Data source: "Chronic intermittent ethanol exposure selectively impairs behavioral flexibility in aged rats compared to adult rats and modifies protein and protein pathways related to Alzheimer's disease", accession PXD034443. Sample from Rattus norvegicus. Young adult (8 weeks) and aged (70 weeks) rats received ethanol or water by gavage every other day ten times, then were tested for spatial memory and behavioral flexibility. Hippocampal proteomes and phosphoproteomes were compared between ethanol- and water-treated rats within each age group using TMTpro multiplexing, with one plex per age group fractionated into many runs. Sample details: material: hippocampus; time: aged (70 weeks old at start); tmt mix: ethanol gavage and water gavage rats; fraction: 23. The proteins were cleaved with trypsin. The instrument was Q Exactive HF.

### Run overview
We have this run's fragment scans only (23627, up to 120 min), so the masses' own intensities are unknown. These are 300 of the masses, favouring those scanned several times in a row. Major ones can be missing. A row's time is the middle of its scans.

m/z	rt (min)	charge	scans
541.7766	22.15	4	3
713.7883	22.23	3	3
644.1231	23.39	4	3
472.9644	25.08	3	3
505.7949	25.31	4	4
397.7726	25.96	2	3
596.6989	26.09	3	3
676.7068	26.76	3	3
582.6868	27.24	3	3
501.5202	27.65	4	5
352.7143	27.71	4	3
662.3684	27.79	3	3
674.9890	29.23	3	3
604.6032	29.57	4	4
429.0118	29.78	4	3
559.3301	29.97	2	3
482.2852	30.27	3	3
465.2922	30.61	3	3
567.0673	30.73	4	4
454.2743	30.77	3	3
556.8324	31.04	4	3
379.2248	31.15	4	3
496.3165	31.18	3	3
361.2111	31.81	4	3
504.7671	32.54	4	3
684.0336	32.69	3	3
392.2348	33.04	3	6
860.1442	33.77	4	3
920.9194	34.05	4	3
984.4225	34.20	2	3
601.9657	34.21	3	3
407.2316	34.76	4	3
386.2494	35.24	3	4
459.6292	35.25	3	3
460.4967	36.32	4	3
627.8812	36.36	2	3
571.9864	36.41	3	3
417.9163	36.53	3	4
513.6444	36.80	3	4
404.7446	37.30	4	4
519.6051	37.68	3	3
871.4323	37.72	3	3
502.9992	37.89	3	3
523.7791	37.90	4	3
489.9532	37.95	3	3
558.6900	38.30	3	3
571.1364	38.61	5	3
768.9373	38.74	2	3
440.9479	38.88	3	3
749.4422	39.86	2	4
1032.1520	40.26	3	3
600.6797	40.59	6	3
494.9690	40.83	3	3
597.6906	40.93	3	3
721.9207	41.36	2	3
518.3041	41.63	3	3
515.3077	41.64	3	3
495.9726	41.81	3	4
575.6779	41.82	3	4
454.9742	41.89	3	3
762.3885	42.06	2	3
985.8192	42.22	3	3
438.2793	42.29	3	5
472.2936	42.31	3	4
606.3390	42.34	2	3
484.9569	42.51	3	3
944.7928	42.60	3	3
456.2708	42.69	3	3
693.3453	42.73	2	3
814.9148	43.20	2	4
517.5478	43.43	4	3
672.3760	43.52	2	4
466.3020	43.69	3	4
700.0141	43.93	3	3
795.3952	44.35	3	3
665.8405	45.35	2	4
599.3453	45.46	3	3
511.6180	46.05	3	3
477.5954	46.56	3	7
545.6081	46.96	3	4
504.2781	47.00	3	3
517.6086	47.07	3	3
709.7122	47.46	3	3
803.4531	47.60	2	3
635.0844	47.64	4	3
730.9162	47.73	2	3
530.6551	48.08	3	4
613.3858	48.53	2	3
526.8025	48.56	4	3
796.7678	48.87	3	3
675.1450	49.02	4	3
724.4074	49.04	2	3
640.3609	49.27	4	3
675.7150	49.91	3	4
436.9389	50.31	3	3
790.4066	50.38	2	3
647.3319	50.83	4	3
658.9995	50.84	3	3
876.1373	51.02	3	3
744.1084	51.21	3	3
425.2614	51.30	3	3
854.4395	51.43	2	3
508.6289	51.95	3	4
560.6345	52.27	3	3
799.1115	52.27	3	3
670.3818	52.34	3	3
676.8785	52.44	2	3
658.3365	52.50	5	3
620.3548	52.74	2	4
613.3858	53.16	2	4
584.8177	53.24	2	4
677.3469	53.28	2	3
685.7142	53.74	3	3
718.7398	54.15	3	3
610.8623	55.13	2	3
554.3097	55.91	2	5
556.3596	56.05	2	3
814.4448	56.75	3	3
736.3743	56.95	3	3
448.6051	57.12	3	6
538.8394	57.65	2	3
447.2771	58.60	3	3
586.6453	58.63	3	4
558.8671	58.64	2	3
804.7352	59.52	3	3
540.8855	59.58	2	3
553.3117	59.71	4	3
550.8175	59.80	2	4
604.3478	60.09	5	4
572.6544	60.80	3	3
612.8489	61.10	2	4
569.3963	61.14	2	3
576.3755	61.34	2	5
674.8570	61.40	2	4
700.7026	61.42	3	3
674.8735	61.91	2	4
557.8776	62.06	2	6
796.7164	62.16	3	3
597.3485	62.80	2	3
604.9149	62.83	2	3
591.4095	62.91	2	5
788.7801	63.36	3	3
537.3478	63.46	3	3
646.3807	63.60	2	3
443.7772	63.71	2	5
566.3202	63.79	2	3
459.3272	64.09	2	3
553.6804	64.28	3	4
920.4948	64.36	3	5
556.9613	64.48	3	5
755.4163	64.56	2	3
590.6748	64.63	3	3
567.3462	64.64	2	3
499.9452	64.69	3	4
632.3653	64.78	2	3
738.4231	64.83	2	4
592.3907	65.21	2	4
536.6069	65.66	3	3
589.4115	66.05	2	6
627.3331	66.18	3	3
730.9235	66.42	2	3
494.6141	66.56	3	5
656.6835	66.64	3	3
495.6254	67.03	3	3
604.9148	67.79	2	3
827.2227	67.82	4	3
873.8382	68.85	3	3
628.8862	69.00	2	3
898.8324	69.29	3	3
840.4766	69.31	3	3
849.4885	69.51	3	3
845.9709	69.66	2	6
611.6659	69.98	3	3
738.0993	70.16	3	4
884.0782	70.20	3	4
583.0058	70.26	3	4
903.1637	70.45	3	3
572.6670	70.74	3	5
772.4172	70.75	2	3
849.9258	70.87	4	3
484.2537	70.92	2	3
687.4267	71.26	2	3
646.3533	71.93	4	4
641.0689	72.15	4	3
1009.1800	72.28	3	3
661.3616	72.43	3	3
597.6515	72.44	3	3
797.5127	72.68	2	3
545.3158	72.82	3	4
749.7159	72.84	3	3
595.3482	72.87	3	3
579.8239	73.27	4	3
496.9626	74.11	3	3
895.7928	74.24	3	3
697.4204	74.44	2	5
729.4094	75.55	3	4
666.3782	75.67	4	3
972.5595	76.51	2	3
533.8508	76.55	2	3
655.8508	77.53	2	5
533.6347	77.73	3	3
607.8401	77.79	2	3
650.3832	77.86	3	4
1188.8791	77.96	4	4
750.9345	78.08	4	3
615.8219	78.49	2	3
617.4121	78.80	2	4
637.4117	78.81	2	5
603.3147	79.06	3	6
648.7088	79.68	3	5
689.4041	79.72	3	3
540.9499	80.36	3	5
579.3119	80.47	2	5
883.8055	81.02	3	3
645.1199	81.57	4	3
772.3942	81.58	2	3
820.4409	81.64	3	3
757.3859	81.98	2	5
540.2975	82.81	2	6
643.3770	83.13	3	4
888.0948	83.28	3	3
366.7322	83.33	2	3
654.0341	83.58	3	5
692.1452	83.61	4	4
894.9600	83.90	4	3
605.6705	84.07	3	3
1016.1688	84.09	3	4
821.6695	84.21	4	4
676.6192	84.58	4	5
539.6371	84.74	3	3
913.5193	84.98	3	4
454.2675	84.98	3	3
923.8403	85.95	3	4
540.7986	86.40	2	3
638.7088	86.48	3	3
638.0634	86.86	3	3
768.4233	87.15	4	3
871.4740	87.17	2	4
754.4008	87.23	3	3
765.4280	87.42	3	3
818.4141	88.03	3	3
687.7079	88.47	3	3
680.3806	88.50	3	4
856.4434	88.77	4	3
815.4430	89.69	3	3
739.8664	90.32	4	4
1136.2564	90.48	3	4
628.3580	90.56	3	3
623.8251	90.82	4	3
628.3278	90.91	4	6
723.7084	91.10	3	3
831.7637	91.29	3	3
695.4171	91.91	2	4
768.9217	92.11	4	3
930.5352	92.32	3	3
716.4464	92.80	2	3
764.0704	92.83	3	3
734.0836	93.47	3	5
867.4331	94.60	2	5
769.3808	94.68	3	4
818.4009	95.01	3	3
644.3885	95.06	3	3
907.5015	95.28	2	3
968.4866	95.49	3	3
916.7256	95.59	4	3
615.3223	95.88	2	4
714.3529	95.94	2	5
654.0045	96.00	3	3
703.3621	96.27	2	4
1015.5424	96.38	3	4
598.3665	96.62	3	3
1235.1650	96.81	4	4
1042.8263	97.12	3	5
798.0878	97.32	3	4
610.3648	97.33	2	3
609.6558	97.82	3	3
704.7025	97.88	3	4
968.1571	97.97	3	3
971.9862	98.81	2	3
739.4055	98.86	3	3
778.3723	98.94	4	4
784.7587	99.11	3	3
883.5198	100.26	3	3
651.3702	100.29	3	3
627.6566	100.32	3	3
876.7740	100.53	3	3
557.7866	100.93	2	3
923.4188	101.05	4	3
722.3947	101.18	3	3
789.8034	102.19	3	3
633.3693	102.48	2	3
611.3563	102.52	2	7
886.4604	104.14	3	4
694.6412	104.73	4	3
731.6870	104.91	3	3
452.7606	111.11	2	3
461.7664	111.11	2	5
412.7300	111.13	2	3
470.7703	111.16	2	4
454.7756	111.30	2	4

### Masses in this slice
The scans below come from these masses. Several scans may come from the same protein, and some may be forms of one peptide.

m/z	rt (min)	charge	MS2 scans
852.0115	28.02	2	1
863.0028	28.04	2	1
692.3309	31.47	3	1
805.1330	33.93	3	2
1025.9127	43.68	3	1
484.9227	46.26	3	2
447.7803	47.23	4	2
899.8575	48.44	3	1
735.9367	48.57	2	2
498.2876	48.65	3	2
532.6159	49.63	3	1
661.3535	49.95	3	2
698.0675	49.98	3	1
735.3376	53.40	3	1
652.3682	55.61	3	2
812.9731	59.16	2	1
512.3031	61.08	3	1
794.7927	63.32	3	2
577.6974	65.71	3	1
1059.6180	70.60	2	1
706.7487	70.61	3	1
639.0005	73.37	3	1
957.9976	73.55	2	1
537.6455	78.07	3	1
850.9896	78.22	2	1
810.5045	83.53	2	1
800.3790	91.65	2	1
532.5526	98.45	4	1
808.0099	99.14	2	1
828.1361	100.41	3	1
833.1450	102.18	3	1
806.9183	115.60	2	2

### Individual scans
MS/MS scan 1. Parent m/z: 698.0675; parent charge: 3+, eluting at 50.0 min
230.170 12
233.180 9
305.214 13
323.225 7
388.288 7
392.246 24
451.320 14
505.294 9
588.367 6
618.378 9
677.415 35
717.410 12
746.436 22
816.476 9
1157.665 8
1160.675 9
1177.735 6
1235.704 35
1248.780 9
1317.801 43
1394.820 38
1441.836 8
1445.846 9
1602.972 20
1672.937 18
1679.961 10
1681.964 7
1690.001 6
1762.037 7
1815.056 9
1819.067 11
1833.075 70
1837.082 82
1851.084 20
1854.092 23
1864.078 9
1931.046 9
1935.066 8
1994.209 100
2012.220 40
Peak labels:
451.320	y1 +K(tmtpro)
677.415	y3 +PE
392.246	b1 +(tmtpro)-S
588.367	b3 +PV
717.410	b4 +E
816.476	b5 +V
1248.780	b6 +K(tmtpro)
746.436	y4-H3PO4
1602.972	y9-H3PO4
1317.801	b7-H3PO4
305.214	tag ion
Suggested sequence: (tmtpro)-SPVEVK(tmtpro)S(ph)PEK(tmtpro) - 0.99

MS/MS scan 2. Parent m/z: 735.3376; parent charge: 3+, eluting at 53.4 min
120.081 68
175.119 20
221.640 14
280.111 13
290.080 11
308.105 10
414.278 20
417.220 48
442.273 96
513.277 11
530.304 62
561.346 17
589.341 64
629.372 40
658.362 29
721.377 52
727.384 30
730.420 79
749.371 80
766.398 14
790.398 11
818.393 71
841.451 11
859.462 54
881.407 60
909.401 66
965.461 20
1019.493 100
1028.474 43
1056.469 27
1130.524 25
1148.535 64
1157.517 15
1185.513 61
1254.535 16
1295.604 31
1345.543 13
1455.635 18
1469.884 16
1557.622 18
Peak labels:
175.119	y1 +R
417.220	y4 +GGQ
530.304	y5 +L
629.372	y6 +V
730.420	y7 +T
859.462	y8 +E
1019.493	y9 +C(cam)
1148.535	y10 +E
1295.604	y11 +F
1455.635	y12 +C(cam)
442.273	b1 +(tmtpro)-H
221.640	b1^2+
589.341	b2 +F
749.371	b3 +C(cam)
909.401	b4 +C(cam)
1056.469	b5 +F
1185.513	b6 +E
1345.543	b7 +C(cam)
513.277	y5-NH3
841.451	y8-H2O
1130.524	y10-H2O
1557.622	b9-H2O
414.278	a1
561.346	a2
721.377	a3
881.407	a4
1028.474	a5
1157.517	a6
280.111	internal FC(cam)-CO
290.080	internal EC(cam)
308.105	internal FC(cam)
120.081	imm(F)
Suggested sequence: (tmtpro)-HFC(cam)C(cam)FEC(cam)ETVLGGQR - 0.99

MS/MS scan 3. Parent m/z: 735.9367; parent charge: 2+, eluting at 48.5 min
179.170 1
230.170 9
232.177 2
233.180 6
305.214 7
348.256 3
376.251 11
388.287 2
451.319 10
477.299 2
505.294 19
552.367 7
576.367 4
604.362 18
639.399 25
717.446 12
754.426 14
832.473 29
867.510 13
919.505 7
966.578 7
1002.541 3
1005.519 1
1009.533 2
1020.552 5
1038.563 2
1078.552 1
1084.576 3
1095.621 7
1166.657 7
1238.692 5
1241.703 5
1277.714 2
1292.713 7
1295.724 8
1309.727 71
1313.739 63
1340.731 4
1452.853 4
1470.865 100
Peak labels:
451.319	y1 +K(tmtpro)
552.367	y2 +T
639.399	y3 +S
754.426	y4 +D
867.510	y5 +L
966.578	y6 +V
1095.621	y7 +E
376.251	b1 +(tmtpro)-A
505.294	b2 +E
604.362	b3 +V
717.446	b4 +L
832.473	b5 +D
919.505	b6 +S
1020.552	b7 +T
1002.541	b7-H2O
348.256	a1
477.299	a2
576.367	a3
1470.865	prec
305.214	tag ion
Suggested sequence: (tmtpro)-AEVLDSTK(tmtpro) - 0.99

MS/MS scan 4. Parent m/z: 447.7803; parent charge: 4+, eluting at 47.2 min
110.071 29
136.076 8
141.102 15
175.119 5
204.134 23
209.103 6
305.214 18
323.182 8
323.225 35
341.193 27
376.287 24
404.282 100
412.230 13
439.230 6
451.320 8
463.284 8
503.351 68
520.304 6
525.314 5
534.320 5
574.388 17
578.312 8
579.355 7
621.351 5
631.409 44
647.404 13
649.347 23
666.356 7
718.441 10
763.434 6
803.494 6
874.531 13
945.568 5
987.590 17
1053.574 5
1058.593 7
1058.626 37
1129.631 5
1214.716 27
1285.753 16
Peak labels:
451.320	y1 +K(tmtpro)
987.590	y6
1058.626	y7 +A
579.355	y8^2+ +V
1214.716	y9 +G
1285.753	y10 +A
404.282	b1 +(tmtpro)-V
503.351	b2 +V
574.388	b3 +A
631.409	b4 +G
376.287	a1
110.071	imm(H)
305.214	tag ion
Suggested sequence: (tmtpro)-VVAGVASALAH(cam)K(tmtpro) - 0.65

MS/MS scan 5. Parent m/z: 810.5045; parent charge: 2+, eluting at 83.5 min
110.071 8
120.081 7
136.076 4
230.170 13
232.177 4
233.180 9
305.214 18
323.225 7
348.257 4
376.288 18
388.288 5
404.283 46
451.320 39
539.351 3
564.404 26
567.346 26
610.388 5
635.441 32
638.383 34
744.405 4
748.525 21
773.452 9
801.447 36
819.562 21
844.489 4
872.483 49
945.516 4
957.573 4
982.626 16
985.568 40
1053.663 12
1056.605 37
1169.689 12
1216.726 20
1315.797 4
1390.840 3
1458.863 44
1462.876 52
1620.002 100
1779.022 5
Peak labels:
451.320	y1 +K(tmtpro)
564.404	y2 +L
635.441	y3 +A
748.525	y4 +L
819.562	y5 +A
982.626	y6 +Y
1053.663	y7 +A
1216.726	y8 +Y
404.283	b1 +(tmtpro)-V
567.346	b2 +Y
638.383	b3 +A
801.447	b4 +Y
872.483	b5 +A
985.568	b6 +L
1056.605	b7 +A
1169.689	b8 +L
376.288	a1
539.351	a2
610.388	a3
773.452	a4
844.489	a5
957.573	a6
1620.002	prec
136.076	imm(Y)
305.214	tag ion
Suggested sequence: (tmtpro)-VYAYALALK(tmtpro) - 0.99

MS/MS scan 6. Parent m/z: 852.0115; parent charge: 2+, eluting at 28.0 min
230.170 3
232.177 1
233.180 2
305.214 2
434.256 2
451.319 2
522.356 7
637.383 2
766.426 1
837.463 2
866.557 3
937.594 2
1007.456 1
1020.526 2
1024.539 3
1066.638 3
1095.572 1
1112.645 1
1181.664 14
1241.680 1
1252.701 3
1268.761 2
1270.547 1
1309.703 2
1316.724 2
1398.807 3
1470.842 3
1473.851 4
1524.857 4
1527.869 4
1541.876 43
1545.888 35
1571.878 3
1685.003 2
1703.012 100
Peak labels:
451.319	y1 +K(tmtpro)
522.356	y2 +A
637.383	y3 +D
766.426	y4 +E
837.463	y5 +A
434.256	b1 +(tmtpro)-E
866.557	b2 +K(tmtpro)
937.594	b3 +A
1066.638	b4 +E
1181.664	b5 +D
1252.701	b6 +A
1703.012	prec
305.214	tag ion
Suggested sequence: (tmtpro)-EK(tmtpro)AEDAK(tmtpro) - 0.99

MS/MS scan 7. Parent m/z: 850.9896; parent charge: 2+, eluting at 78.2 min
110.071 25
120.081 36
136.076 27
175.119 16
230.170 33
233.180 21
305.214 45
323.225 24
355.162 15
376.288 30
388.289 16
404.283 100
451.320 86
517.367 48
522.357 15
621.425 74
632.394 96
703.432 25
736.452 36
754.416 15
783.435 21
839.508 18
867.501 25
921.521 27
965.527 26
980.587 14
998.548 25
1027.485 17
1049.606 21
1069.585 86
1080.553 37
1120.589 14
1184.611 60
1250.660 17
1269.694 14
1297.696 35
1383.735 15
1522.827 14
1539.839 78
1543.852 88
Peak labels:
451.320	y1 +K(tmtpro)
621.425	y3 +GL
736.452	y4 +D
998.548	y6 +FD
1069.585	y7 +A
1184.611	y8 +N(deam)
1297.696	y9 +I
404.283	b1 +(tmtpro)-V
517.367	b2 +I
632.394	b3 +N(deam)
703.432	b4 +A
965.527	b6 +FD
1080.553	b7 +D
1250.660	b9 +GL
376.288	a1
120.081	imm(F)
305.214	tag ion
Suggested sequence: (tmtpro)-VIN(deam)AFDDGLK(tmtpro) - 0.99

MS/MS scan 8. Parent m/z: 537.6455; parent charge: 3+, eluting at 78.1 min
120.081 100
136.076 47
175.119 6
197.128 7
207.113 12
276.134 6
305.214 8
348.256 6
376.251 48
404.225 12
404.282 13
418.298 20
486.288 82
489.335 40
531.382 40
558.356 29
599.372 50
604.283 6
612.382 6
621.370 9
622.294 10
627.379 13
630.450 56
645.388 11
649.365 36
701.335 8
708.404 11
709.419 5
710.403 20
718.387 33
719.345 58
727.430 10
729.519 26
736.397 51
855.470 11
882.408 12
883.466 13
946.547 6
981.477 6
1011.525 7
Peak labels:
175.119	y1 +R
404.225	y3 +TQ
622.294	y4 +W(diox)
719.345	y5 +P
882.408	y6 +Y
981.477	y7 +V
418.298	b1 +(tmtpro)-L
531.382	b2 +L
630.450	b3 +V
729.519	b4 +V
604.283	y4-H2O
701.335	y5-H2O
136.076	imm(Y)
305.214	tag ion
Suggested sequence: (tmtpro)-LLVVYPW(diox)TQR - 0.90

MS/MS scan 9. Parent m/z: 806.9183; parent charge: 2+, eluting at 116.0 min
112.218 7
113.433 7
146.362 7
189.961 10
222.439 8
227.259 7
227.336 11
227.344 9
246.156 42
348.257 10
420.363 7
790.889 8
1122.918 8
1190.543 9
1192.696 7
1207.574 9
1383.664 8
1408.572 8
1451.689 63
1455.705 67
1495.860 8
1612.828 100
Peak labels: no assignments
Suggested sequence: unidentified

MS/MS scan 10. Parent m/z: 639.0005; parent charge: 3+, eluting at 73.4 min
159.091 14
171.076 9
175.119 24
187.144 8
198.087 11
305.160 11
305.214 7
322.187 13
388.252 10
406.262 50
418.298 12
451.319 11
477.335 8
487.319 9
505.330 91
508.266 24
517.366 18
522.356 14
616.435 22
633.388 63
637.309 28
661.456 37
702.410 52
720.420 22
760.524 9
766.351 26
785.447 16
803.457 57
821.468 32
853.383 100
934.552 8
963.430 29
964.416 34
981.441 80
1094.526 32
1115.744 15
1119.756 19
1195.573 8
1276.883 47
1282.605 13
Peak labels:
175.119	y1 +R
322.187	y2 +F
508.266	y3 +W
637.309	y4 +E
766.351	y5 +E
853.383	y6 +S
981.441	y7 +Q
1094.526	y8 +L
1195.573	y9 +T
1282.605	y10 +S
406.262	b1 +(tmtpro)-T
505.330	b2 +V
633.388	b3 +Q
720.420	b4 +S
821.468	b5 +T
934.552	b6 +L
305.160	y2-NH3
963.430	y7-H2O
964.416	y7-NH3
487.319	b2-H2O
702.410	b4-H2O
803.457	b5-H2O
477.335	a2
159.091	imm(W)
305.214	tag ion
Suggested sequence: (tmtpro)-TVQSTLQSEEWFR - 0.99

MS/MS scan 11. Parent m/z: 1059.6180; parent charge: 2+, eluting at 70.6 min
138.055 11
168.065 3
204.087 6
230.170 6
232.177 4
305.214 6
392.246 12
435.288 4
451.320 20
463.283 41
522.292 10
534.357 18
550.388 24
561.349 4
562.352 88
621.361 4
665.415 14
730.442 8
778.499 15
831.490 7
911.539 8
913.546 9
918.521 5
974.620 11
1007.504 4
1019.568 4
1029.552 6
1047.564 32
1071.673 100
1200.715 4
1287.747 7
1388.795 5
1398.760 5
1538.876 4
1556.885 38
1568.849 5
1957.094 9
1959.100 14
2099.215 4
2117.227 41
Peak labels:
451.320	y1 +K(tmtpro)
550.388	y2 +V
665.415	y3 +D
778.499	y4 +L
974.620	y6 +PV
1071.673	y7 +P
1200.715	y8 +E
1287.747	y9 +S
1388.795	y10 +T
1556.885	y12 +PA
392.246	b1 +(tmtpro)-S
463.283	b2 +A
562.352	b3 +V
730.442	b5 +PA
831.490	b6 +T
918.521	b7 +S
1047.564	b8 +E
1568.849	b13
1538.876	y12-H2O
1029.552	b8-H2O
435.288	a2
534.357	a3
1019.568	a8
522.292	internal PPVLD
621.361	internal PPVLDV
305.214	tag ion
Suggested sequence: (tmtpro)-SAVPATSEPPVLDVK(tmtpro) - 0.99

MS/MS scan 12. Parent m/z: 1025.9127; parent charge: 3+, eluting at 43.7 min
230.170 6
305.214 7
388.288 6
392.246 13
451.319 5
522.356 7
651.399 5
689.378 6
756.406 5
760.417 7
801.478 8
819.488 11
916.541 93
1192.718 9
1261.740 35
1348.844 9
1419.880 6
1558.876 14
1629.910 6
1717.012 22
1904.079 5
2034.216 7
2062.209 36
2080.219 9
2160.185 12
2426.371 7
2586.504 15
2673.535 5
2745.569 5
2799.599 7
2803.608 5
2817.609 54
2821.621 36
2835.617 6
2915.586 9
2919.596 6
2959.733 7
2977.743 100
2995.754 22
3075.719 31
Peak labels:
451.319	y1 +K(tmtpro)
522.356	y2 +A
651.399	y3 +E
819.488	y5 +PA
916.541	y6 +P
1348.844	y7 +K(tmtpro)
1419.880	y8 +A
1717.012	y11 +PAE
392.246	b1 +(tmtpro)-S
689.378	b4 +PAE
760.417	b5 +A
1192.718	b6 +K(tmtpro)
2160.185	b12
801.478	y5-H2O
2586.504	y17-H3PO4
1261.740	b7-H3PO4
1558.876	b10-H3PO4
1629.910	b11-H3PO4
2062.209	b12-H3PO4
3075.719	prec
305.214	tag ion
Suggested sequence: (tmtpro)-SPAEAK(tmtpro)S(ph)PAEAK(tmtpro)PPAEAK(tmtpro) - 0.99

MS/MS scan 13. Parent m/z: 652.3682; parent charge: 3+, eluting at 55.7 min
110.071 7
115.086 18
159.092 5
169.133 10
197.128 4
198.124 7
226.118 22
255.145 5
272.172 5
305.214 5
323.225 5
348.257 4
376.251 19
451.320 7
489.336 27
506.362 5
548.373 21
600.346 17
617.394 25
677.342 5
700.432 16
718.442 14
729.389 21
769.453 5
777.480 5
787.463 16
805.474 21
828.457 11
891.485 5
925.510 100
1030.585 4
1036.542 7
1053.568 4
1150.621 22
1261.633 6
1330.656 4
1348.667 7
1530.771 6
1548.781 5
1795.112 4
Peak labels:
272.172	y2 +PR
600.346	y6
729.389	y7 +E
828.457	y8 +V
925.510	y9 +P
1053.568	y10 +Q
1150.621	y11 +P
376.251	b1 +(tmtpro)-A
489.336	b2 +L
617.394	b3 +Q
718.442	b4 +T
805.474	b5 +S
1030.585	b7 +PQ
255.145	y2-NH3
1036.542	y10-NH3
700.432	b4-H2O
787.463	b5-H2O
348.257	a1
777.480	a5
169.133	internal PV-CO
197.128	internal PV
198.124	internal PQ-CO
226.118	internal PQ
305.214	tag ion
Suggested sequence: (tmtpro)-ALQTSPQPVEGTGLPR - 0.99

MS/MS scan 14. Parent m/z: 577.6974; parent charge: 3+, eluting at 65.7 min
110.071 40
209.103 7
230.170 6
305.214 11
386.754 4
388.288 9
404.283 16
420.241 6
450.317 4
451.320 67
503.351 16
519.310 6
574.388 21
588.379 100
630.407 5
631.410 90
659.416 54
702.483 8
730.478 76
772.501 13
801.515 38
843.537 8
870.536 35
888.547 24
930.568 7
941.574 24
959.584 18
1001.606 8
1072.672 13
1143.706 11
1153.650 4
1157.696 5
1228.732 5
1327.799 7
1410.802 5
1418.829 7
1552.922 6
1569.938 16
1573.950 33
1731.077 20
Peak labels:
451.320	y1 +K(tmtpro)
588.379	y2 +H
659.416	y3 +A
772.501	y4 +L
386.754	y4^2+
843.537	y5 +A
930.568	y6 +S
1001.606	y7 +A
1157.696	y9 +GV
1228.732	y10 +A
1327.799	y11 +V
404.283	b1 +(tmtpro)-V
503.351	b2 +V
574.388	b3 +A
631.410	b4 +G
730.478	b5 +V
801.515	b6 +A
888.547	b7 +S
959.584	b8 +A
1072.672	b9 +L
1143.706	b10 +A
870.536	b7-H2O
941.574	b8-H2O
702.483	a5
1731.077	prec
209.103	internal AH
110.071	imm(H)
305.214	tag ion
Suggested sequence: (tmtpro)-VVAGVASALAHK(tmtpro) - 0.99

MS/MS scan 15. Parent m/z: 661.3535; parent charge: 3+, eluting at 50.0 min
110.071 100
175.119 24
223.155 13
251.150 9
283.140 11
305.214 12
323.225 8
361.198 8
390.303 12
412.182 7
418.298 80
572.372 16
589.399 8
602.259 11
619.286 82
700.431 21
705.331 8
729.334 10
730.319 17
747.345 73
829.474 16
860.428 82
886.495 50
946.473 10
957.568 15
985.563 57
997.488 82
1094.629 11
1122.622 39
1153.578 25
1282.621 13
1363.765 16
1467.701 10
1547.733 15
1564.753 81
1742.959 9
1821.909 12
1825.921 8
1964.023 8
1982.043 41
Peak labels:
175.119	y1 +R
619.286	y5
747.345	y6 +Q
860.428	y7 +I
997.488	y8 +H
1153.578	y10 +GV
1282.621	y11 +E
1467.701	y13 +GQ
1564.753	y14 +P
418.298	b1 +(tmtpro)-L
572.372	b3 +PG
700.431	b4 +Q
829.474	b5 +E
886.495	b6 +G
985.563	b7 +V
1122.622	b8 +H
1363.765	b10 +IQ
602.259	y5-NH3
729.334	y6-H2O
730.319	y6-NH3
1547.733	y14-NH3
390.303	a1
957.568	a7
1094.629	a8
1982.043	prec
223.155	internal HI-CO
251.150	internal HI
283.140	internal PGQ
412.182	internal PGQE
110.071	imm(H)
305.214	tag ion
Suggested sequence: (tmtpro)-LPGQEGVHIQPMSER - 0.99

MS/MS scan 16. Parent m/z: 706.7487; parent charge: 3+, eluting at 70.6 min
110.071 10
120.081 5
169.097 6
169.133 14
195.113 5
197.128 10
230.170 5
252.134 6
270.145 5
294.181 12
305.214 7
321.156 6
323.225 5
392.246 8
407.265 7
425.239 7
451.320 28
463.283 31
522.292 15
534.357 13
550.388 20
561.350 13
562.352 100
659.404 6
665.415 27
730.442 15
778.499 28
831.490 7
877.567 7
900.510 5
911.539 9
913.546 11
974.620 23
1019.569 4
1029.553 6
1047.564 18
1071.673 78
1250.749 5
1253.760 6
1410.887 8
Same neutral mass as scan 11, in a different charge state and at about the same time. Recurring here: that scan's b6, b8, y1, y2, y3, y4, y6 and y7.
Peak labels:
451.320	y1 +K(tmtpro)
550.388	y2 +V
665.415	y3 +D
778.499	y4 +L
877.567	y5 +V
974.620	y6 +P
1071.673	y7 +P
392.246	b1 +(tmtpro)-S
463.283	b2 +A
562.352	b3 +V
659.404	b4 +P
730.442	b5 +A
831.490	b6 +T
1047.564	b8 +SE
900.510	b7-H2O
1029.553	b8-H2O
534.357	a3
1019.569	a8
169.097	internal PA
169.133	internal VP-CO
195.113	internal PP
197.128	internal VP
252.134	internal PAT-H2O
270.145	internal PAT
294.181	internal PPV
407.265	internal PPVL
425.239	internal PVLD
522.292	internal PPVLD
305.214	tag ion
Suggested sequence: (tmtpro)-SAVPATSEPPVLDVK(tmtpro) - 0.99

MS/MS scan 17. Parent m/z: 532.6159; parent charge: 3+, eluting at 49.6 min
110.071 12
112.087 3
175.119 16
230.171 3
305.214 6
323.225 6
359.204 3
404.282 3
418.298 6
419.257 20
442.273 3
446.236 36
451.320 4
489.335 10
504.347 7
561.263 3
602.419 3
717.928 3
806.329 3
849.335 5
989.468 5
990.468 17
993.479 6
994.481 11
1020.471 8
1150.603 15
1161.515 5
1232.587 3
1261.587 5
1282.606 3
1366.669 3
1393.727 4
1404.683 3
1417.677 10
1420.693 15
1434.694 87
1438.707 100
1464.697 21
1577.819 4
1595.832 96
Peak labels:
175.119	y1 +R
359.204	y3 +PS
446.236	y4 +S
561.263	y5 +D
418.298	b1 +(tmtpro)-L
489.335	b2 +A
602.419	b3 +I
1150.603	b8
849.335	y8-NH3
1161.515	y11-NH3
1404.683	b11-NH3
1595.832	prec
112.087	imm(R-NH3)
305.214	tag ion
Suggested sequence: (tmtpro)-LAIQGPEDSPSR, carrying a sodium ion in place of a proton (+21.982 Da) at an undetermined site - 0.90

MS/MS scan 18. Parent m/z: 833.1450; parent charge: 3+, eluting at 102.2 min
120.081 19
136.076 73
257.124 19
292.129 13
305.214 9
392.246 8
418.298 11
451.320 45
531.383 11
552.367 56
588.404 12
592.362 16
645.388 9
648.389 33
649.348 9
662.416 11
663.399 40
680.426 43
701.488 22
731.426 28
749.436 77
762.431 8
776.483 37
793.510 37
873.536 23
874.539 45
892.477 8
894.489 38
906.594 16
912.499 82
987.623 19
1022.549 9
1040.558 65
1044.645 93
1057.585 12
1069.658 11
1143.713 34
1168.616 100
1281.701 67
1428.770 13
Peak labels:
451.320	y1 +K(tmtpro)
552.367	y2 +T
680.426	y3 +Q
793.510	y4 +L
906.594	y5 +L
1069.658	y6 +Y
648.389	b3 +(tmtpro)-TLE
749.436	b4 +T
912.499	b5 +Y
1040.558	b6 +Q
1168.616	b7 +Q
1281.701	b8 +L
1428.770	b9 +F
662.416	y3-H2O
663.399	y3-NH3
776.483	y4-NH3
731.426	b4-H2O
894.489	b5-H2O
1022.549	b6-H2O
257.124	internal QQ
292.129	internal YQ
120.081	imm(F)
136.076	imm(Y)
305.214	tag ion
Suggested sequence: (tmtpro)-TLETYQQLFYLLQTK(tmtpro) - 0.99

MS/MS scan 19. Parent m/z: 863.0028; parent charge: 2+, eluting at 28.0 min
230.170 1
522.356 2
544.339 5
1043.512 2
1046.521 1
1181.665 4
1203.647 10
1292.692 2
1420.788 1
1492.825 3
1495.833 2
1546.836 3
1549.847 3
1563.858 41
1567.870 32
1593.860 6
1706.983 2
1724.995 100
Peak labels: no assignments
Suggested sequence: not identified

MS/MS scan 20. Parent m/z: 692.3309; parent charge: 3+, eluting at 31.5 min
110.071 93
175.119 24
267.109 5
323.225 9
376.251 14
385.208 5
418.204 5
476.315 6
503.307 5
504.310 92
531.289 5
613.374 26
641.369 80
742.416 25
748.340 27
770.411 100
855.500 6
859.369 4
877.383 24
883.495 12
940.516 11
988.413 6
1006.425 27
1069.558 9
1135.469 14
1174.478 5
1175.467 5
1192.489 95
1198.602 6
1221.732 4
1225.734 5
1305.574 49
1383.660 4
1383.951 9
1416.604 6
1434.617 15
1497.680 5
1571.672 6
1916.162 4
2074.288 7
Peak labels:
175.119	y1 +R
418.204	y3 +QD
531.289	y4 +L
748.340	y6 +GC(cam)
877.383	y7 +E
1006.425	y8 +E
1135.469	y9 +E
1192.489	y10 +G
1305.574	y11 +I
1434.617	y12 +E
1571.672	y13 +H
376.251	b1 +(tmtpro)-A
504.310	b2 +Q
641.369	b3 +H
770.411	b4 +E
883.495	b5 +I
940.516	b6 +G
1069.558	b7 +E
1198.602	b8 +E
859.369	y7-H2O
988.413	y8-H2O
1174.478	y10-H2O
1175.467	y10-NH3
1416.604	y12-H2O
476.315	a2
613.374	a3
742.416	a4
855.500	a5
267.109	internal HE
110.071	imm(H)
Suggested sequence: (tmtpro)-AQHEIGEEEGC(cam)LQDR - 0.99

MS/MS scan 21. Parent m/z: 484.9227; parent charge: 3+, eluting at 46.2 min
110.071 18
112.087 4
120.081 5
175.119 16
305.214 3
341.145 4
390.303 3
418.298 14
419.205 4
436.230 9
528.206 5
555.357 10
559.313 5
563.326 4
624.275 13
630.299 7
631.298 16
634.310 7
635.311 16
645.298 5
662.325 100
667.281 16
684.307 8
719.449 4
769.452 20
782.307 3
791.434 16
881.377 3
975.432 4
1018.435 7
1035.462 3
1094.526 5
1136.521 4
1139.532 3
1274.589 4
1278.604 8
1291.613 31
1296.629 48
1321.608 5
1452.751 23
Peak labels:
175.119	y1 +R
436.230	y3 +NF
662.325	y5 +PE
1035.462	y8 +HVD(na)
418.298	b1 +(tmtpro)-L
555.357	b2 +H
791.434	b4 +VD(na)
419.205	y3-NH3
645.298	y5-NH3
782.307	y6-NH3
881.377	y7-NH3
1018.435	y8-NH3
390.303	a1
1452.751	prec
341.145	internal PEN
110.071	imm(H)
112.087	imm(R-NH3)
120.081	imm(F)
305.214	tag ion
Suggested sequence: (tmtpro)-LHVDPENFR plus a sodium ion in place of a proton (+21.982 Da), site not determined - 0.90

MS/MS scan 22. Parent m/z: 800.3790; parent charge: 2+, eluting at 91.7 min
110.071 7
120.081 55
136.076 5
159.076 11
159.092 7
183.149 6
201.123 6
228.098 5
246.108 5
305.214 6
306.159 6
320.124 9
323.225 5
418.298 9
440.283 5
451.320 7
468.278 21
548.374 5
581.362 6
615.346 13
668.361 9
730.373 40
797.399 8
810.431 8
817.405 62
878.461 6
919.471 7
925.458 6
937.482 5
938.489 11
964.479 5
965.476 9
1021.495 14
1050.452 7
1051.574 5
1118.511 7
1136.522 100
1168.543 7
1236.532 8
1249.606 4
Peak labels:
468.278	b1 +(tmtpro)-Y
615.346	b2 +F
730.373	b3 +D
817.405	b4 +S
964.479	b5 +F
1021.495	b6 +G
1136.522	b7 +D
1249.606	b8 +L
159.076	y2-H2O
246.108	y3-H2O
1118.511	b7-H2O
440.283	a1
201.123	internal LS
320.124	internal FGD
120.081	imm(F)
136.076	imm(Y)
305.214	tag ion
Suggested sequence: (tmtpro)-YFDSFGDLSSAS - 0.99

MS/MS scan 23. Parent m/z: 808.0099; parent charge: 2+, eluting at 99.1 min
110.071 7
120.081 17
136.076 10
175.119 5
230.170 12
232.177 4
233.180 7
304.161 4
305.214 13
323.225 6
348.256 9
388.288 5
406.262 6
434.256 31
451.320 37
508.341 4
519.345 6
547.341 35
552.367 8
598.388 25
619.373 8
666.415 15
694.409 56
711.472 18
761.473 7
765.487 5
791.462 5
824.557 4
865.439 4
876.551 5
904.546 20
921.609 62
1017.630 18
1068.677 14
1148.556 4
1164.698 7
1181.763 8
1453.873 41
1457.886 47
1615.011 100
Peak labels:
451.320	y1 +K(tmtpro)
598.388	y2 +F
711.472	y3 +L
824.557	y4 +L
921.609	y5 +P
1068.677	y6 +F
1181.763	y7 +L
434.256	b1 +(tmtpro)-E
547.341	b2 +L
694.409	b3 +F
791.462	b4 +P
904.546	b5 +L
1017.630	b6 +L
1164.698	b7 +F
406.262	a1
519.345	a2
666.415	a3
876.551	a5
1615.011	prec
120.081	imm(F)
305.214	tag ion
Suggested sequence: (tmtpro)-ELFPLLFK(tmtpro) - 0.99

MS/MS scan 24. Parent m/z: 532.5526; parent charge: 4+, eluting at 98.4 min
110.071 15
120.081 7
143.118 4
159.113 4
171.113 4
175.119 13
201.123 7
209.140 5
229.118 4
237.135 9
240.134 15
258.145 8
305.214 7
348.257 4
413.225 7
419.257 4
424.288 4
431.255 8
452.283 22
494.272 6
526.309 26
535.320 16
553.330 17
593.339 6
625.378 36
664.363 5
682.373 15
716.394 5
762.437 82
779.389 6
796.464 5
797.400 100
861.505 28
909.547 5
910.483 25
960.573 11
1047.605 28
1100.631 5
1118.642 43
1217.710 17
Peak labels:
175.119	y1 +R
413.225	y3 +TH
526.309	y4 +L
625.378	y5 +V
762.437	y6 +H
861.505	y7 +V
431.255	y7^2+
960.573	y8 +V
1047.605	y9 +S
1118.642	y10 +A
1217.710	y11 +V
452.283	b1 +(tmtpro)-F
553.330	b2 +T
682.373	b3 +E
797.400	b4 +D
910.483	b5 +L
1100.631	y10-H2O
535.320	b2-H2O
664.363	b3-H2O
779.389	b4-H2O
424.288	a1
143.118	internal VA-CO
171.113	internal VA
201.123	internal DL-CO
209.140	internal VH-CO
229.118	internal DL
237.135	internal VH
240.134	internal VAS-H2O
258.145	internal VAS
110.071	imm(H)
120.081	imm(F)
305.214	tag ion
Suggested sequence: (tmtpro)-FTEDLVASVVHVLTHR - 0.99

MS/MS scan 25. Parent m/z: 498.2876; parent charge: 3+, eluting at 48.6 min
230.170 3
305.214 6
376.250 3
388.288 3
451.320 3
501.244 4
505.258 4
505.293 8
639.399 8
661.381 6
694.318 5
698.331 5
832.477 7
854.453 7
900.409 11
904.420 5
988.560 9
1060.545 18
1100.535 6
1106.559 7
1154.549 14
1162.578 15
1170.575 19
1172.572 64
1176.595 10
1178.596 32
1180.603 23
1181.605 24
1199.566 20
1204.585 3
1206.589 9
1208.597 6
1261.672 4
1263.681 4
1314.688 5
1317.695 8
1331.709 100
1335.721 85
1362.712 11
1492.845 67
Peak labels:
451.320	y1 +K(tmtpro)
639.399	y3 +ST
988.560	y6 +VLD(na)
376.250	b1 +(tmtpro)-A
505.293	b2 +E
854.453	b5 +VLD(na)
1492.845	prec
305.214	tag ion
Suggested sequence: (tmtpro)-AEVLDSTK(tmtpro) + a sodium ion in place of a proton (+21.982 Da) (site open) - 0.35

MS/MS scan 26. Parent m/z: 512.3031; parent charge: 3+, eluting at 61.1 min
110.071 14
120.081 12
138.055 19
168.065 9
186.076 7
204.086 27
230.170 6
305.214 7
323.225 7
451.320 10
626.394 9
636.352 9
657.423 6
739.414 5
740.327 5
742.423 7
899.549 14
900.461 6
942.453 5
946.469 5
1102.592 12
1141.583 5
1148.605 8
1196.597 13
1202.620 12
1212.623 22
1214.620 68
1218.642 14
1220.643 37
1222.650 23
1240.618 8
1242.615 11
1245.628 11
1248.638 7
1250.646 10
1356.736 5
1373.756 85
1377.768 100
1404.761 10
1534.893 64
Peak labels:
451.320	y1 +K(tmtpro)
899.549	y5
636.352	b3 +(tmtpro)-TTE
900.461	b5 +LE(na)
1534.893	prec
305.214	tag ion
Suggested sequence: (tmtpro)-TTELEALK(tmtpro) and a sodium ion in place of a proton (+21.982 Da), position not fixed by the fragments - 0.25

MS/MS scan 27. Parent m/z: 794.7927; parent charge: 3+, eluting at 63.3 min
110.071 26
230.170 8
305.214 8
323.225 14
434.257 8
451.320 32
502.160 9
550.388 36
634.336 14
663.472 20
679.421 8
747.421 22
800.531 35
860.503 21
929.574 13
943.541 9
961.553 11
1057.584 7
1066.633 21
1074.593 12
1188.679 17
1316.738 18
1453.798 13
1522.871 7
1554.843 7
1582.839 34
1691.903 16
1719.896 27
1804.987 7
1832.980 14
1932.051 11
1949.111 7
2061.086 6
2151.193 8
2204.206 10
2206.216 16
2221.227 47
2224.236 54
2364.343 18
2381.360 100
Peak labels:
451.320	y1 +K(tmtpro)
550.388	y2 +V
663.472	y3 +I
800.531	y4 +H
929.574	y5 +E
1066.633	y6 +H
1522.871	y10
1949.111	y14
434.257	b1 +(tmtpro)-E
634.336	b3 +AE
747.421	b4 +L
860.503	b5 +L
961.553	b6 +T
1188.679	b8 +NL
1316.738	b9 +Q
1453.798	b10 +H
1582.839	b11 +E
1719.896	b12 +H
1832.980	b13 +I
1932.051	b14 +V
943.541	b6-H2O
1057.584	b7-H2O
1554.843	a11
1691.903	a12
1804.987	a13
110.071	imm(H)
305.214	tag ion
Suggested sequence: (tmtpro)-EAELLTNLQHEHIVK(tmtpro) - 0.99

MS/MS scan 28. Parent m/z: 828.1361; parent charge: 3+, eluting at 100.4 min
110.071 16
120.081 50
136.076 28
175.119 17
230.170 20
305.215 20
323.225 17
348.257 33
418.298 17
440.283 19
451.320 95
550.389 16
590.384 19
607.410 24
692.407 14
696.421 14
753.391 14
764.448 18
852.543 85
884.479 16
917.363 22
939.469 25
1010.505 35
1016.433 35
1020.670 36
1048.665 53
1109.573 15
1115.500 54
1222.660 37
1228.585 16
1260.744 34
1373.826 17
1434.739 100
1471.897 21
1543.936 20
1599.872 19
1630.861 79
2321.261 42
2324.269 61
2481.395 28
Peak labels:
175.119	y1 +R
753.391	y7
939.469	y8 +W
1010.505	y9 +A
1109.573	y10 +V
1222.660	y11 +L
1434.739	y13 +PD
1630.861	y15 +PV
852.543	b2 +(tmtpro)-K(tmtpro)D
1048.665	b4 +PV
1260.744	b6 +PD
1373.826	b7 +L
1543.936	b9 +VA
1020.670	a4
120.081	imm(F)
305.215	tag ion
Suggested sequence: (tmtpro)-K(tmtpro)DPVPDLVAWVSSFASR - 0.99

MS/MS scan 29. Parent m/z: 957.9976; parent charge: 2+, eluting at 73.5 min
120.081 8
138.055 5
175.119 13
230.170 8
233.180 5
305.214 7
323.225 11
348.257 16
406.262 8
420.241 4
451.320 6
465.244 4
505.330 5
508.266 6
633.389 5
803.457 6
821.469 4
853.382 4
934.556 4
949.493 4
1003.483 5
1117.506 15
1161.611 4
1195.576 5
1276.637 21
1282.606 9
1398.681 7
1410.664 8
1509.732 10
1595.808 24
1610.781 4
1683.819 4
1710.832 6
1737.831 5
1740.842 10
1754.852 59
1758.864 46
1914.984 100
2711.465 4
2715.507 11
The same neutral mass as scan 10, in a different charge state and at about the same time. Recurring here: scan 10's b3, b5, b6, y1, y3, y6, y9 and y10.
Peak labels:
175.119	y1 +R
508.266	y3 +WF
853.382	y6 +SEE
1195.576	y9 +TLQ
1282.606	y10 +S
1410.664	y11 +Q
1509.732	y12 +V
406.262	b1 +(tmtpro)-T
505.330	b2 +V
633.389	b3 +Q
821.469	b5 +ST
934.556	b6 +L
803.457	b5-H2O
1914.984	prec
120.081	imm(F)
305.214	tag ion
Suggested sequence: (tmtpro)-TVQSTLQSEEWFR - 0.99

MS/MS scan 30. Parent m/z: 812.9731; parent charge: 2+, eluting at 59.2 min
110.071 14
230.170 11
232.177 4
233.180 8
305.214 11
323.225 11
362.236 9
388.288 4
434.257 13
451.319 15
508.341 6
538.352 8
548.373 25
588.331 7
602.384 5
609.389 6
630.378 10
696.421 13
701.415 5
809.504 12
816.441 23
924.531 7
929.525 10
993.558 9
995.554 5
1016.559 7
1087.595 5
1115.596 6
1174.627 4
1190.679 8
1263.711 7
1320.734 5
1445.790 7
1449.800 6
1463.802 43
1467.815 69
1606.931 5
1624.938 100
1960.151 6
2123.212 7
Peak labels:
451.319	y1 +K(tmtpro)
538.352	y2 +S
609.389	y3 +A
696.421	y4 +S
809.504	y5 +I
924.531	y6 +D
1263.711	y9 +PEL
362.236	b1 +(tmtpro)-G
588.331	b3 +PE
701.415	b4 +L
816.441	b5 +D
929.525	b6 +I
1016.559	b7 +S
1087.595	b8 +A
1174.627	b9 +S
1624.938	prec
305.214	tag ion
Suggested sequence: (tmtpro)-GPELDISASK(tmtpro) - 0.99

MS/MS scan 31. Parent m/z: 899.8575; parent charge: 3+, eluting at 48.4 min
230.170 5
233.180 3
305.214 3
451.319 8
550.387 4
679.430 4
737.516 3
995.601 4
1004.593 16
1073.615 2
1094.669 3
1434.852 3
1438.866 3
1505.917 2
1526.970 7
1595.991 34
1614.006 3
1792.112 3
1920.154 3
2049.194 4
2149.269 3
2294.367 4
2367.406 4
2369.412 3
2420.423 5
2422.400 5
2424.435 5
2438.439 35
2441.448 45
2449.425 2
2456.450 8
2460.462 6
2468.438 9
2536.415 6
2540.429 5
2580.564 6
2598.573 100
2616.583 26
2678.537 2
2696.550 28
Peak labels:
451.319	y1 +K(tmtpro)
550.387	y2 +V
679.430	y3 +E
1004.593	y6 +PVE
737.516	b1 +(tmtpro)-K(tmtpro)
995.601	b3 +EE
1094.669	b4 +V
1526.970	b5 +K(tmtpro)
1073.615	y7-H3PO4
1505.917	y8-H3PO4
1595.991	b6-H3PO4
1792.112	b8-H3PO4
2149.269	b11-H3PO4
305.214	tag ion
Suggested sequence: (tmtpro)-K(tmtpro)EEVK(tmtpro)S(ph)PVEEVK(tmtpro) - 0.99

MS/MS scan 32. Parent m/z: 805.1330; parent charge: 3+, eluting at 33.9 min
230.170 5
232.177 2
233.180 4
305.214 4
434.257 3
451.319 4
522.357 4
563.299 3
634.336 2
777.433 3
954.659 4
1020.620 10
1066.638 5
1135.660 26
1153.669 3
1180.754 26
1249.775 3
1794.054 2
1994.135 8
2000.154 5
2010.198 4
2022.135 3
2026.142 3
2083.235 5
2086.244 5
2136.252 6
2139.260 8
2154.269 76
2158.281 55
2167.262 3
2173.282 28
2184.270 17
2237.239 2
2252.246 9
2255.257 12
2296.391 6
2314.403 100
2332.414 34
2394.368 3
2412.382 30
Peak labels:
451.319	y1 +K(tmtpro)
522.357	y2 +A
954.659	y3 +K(tmtpro)
1180.754	y5 +PE
434.257	b1 +(tmtpro)-E
563.299	b2 +E
634.336	b3 +A
1066.638	b4 +K(tmtpro)
1249.775	y6-H3PO4
1135.660	b5-H3PO4
1794.054	b8-H3PO4
305.214	tag ion
Suggested sequence: (tmtpro)-EEAK(tmtpro)S(ph)PEK(tmtpro)AK(tmtpro) - 0.98

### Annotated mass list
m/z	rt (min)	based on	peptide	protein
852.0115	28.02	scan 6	(tmtpro)-EK(tmtpro)AEDAK(tmtpro)	Nefh
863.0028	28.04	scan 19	unassigned	-
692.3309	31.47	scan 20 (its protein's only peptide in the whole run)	(tmtpro)-AQHEIGEEEGC(cam)LQDR	Ankle2 (rests on one peptide)
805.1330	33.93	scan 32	(tmtpro)-EEAK(tmtpro)S(ph)PEK(tmtpro)AK(tmtpro)	Nefh
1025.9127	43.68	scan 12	(tmtpro)-SPAEAK(tmtpro)S(ph)PAEAK(tmtpro)PPAEAK(tmtpro)	Nefh
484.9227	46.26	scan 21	(tmtpro)-LHVDPENFR with a sodium ion in place of a proton (+21.982 Da); the site is not settled	Hbb (or a close relative)
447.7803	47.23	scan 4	(tmtpro)-VVAGVASALAH(cam)K(tmtpro) (uncertain)	Hbb (or a close relative), if the peptide is right
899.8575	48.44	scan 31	(tmtpro)-K(tmtpro)EEVK(tmtpro)S(ph)PVEEVK(tmtpro)	Nefh
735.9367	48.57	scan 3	(tmtpro)-AEVLDSTK(tmtpro)	Uqcrfs1
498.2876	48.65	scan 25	(tmtpro)-AEVLDSTK(tmtpro) and a sodium ion in place of a proton (+21.982 Da), position not fixed by the fragments (only a guess)	Uqcrfs1, if the peptide is right
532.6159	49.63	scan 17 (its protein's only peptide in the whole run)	(tmtpro)-LAIQGPEDSPSR + a sodium ion in place of a proton (+21.982 Da) (site open)	Mlf2 (rests on one peptide)
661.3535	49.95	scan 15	(tmtpro)-LPGQEGVHIQPMSER	Prickle2
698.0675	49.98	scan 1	(tmtpro)-SPVEVK(tmtpro)S(ph)PEK(tmtpro)	Nefh
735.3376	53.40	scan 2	(tmtpro)-HFC(cam)C(cam)FEC(cam)ETVLGGQR	Prickle2
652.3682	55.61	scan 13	(tmtpro)-ALQTSPQPVEGTGLPR	Ppip5k1
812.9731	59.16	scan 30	(tmtpro)-GPELDISASK(tmtpro)	Ahnak
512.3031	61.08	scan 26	(tmtpro)-TTELEALK(tmtpro), carrying a sodium ion in place of a proton (+21.982 Da) at an undetermined site (only a guess)	Nefh, if the peptide is right
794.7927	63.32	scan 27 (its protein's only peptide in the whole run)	(tmtpro)-EAELLTNLQHEHIVK(tmtpro)	Ntrk2 (or a close relative) (rests on one peptide)
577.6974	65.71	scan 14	(tmtpro)-VVAGVASALAHK(tmtpro)	Hbb (or a close relative)
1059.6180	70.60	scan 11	(tmtpro)-SAVPATSEPPVLDVK(tmtpro)	Uqcrfs1
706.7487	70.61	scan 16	(tmtpro)-SAVPATSEPPVLDVK(tmtpro)	Uqcrfs1
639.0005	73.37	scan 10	(tmtpro)-TVQSTLQSEEWFR	Nefh
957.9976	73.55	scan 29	(tmtpro)-TVQSTLQSEEWFR	Nefh
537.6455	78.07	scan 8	(tmtpro)-LLVVYPW(diox)TQR	Hbb (or a close relative)
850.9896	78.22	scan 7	(tmtpro)-VIN(deam)AFDDGLK(tmtpro)	Hbb (or a close relative)
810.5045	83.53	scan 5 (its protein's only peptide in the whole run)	(tmtpro)-VYAYALALK(tmtpro)	Nudt5 (rests on one peptide)
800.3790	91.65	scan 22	(tmtpro)-YFDSFGDLSSAS	Hbb (or a close relative)
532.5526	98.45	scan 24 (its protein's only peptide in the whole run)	(tmtpro)-FTEDLVASVVHVLTHR	Meak7 (rests on one peptide)
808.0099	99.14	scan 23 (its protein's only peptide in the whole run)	(tmtpro)-ELFPLLFK(tmtpro)	Lrrc14 (rests on one peptide)
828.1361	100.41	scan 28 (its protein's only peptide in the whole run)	(tmtpro)-K(tmtpro)DPVPDLVAWVSSFASR	Naglu (rests on one peptide)
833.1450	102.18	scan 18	(tmtpro)-TLETYQQLFYLLQTK(tmtpro)	Iqgap2
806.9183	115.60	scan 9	unassigned	-

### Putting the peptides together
- Scans 1, 6, 10, 12, 29, 31 and 32: 6 peptides of Neurofilament heavy polypeptide (Nefh, P16884). These scans cover residues 278-290, 714-731, 756-765, 812-821, 875-886 and 972-978 of its 1072 residues. Scan 26 may belong here too.
- Scans 2 and 15: 2 peptides of Prickle planar cell polarity protein 2 (Prickle2, A0ABK0LLG8). These scans cover residues 219-233 and 657-671 of its 847 residues.
- Scans 3, 11 and 16: 2 peptides of Cytochrome b-c1 complex subunit Rieske, mitochondrial (Uqcrfs1, P20788). These scans cover residues 32-46 and 94-101 of its 274 residues. Scan 25 may belong here too.
- Scans 7, 8, 14, 21 and 22: 5 peptides of Hemoglobin subunit beta-1 (Hbb, P02091). These scans cover residues 32-53, 68-77, 97-105 and 134-145 of its 147 residues. 4 of the peptides could also come from a close relative. Scan 4 may belong here too.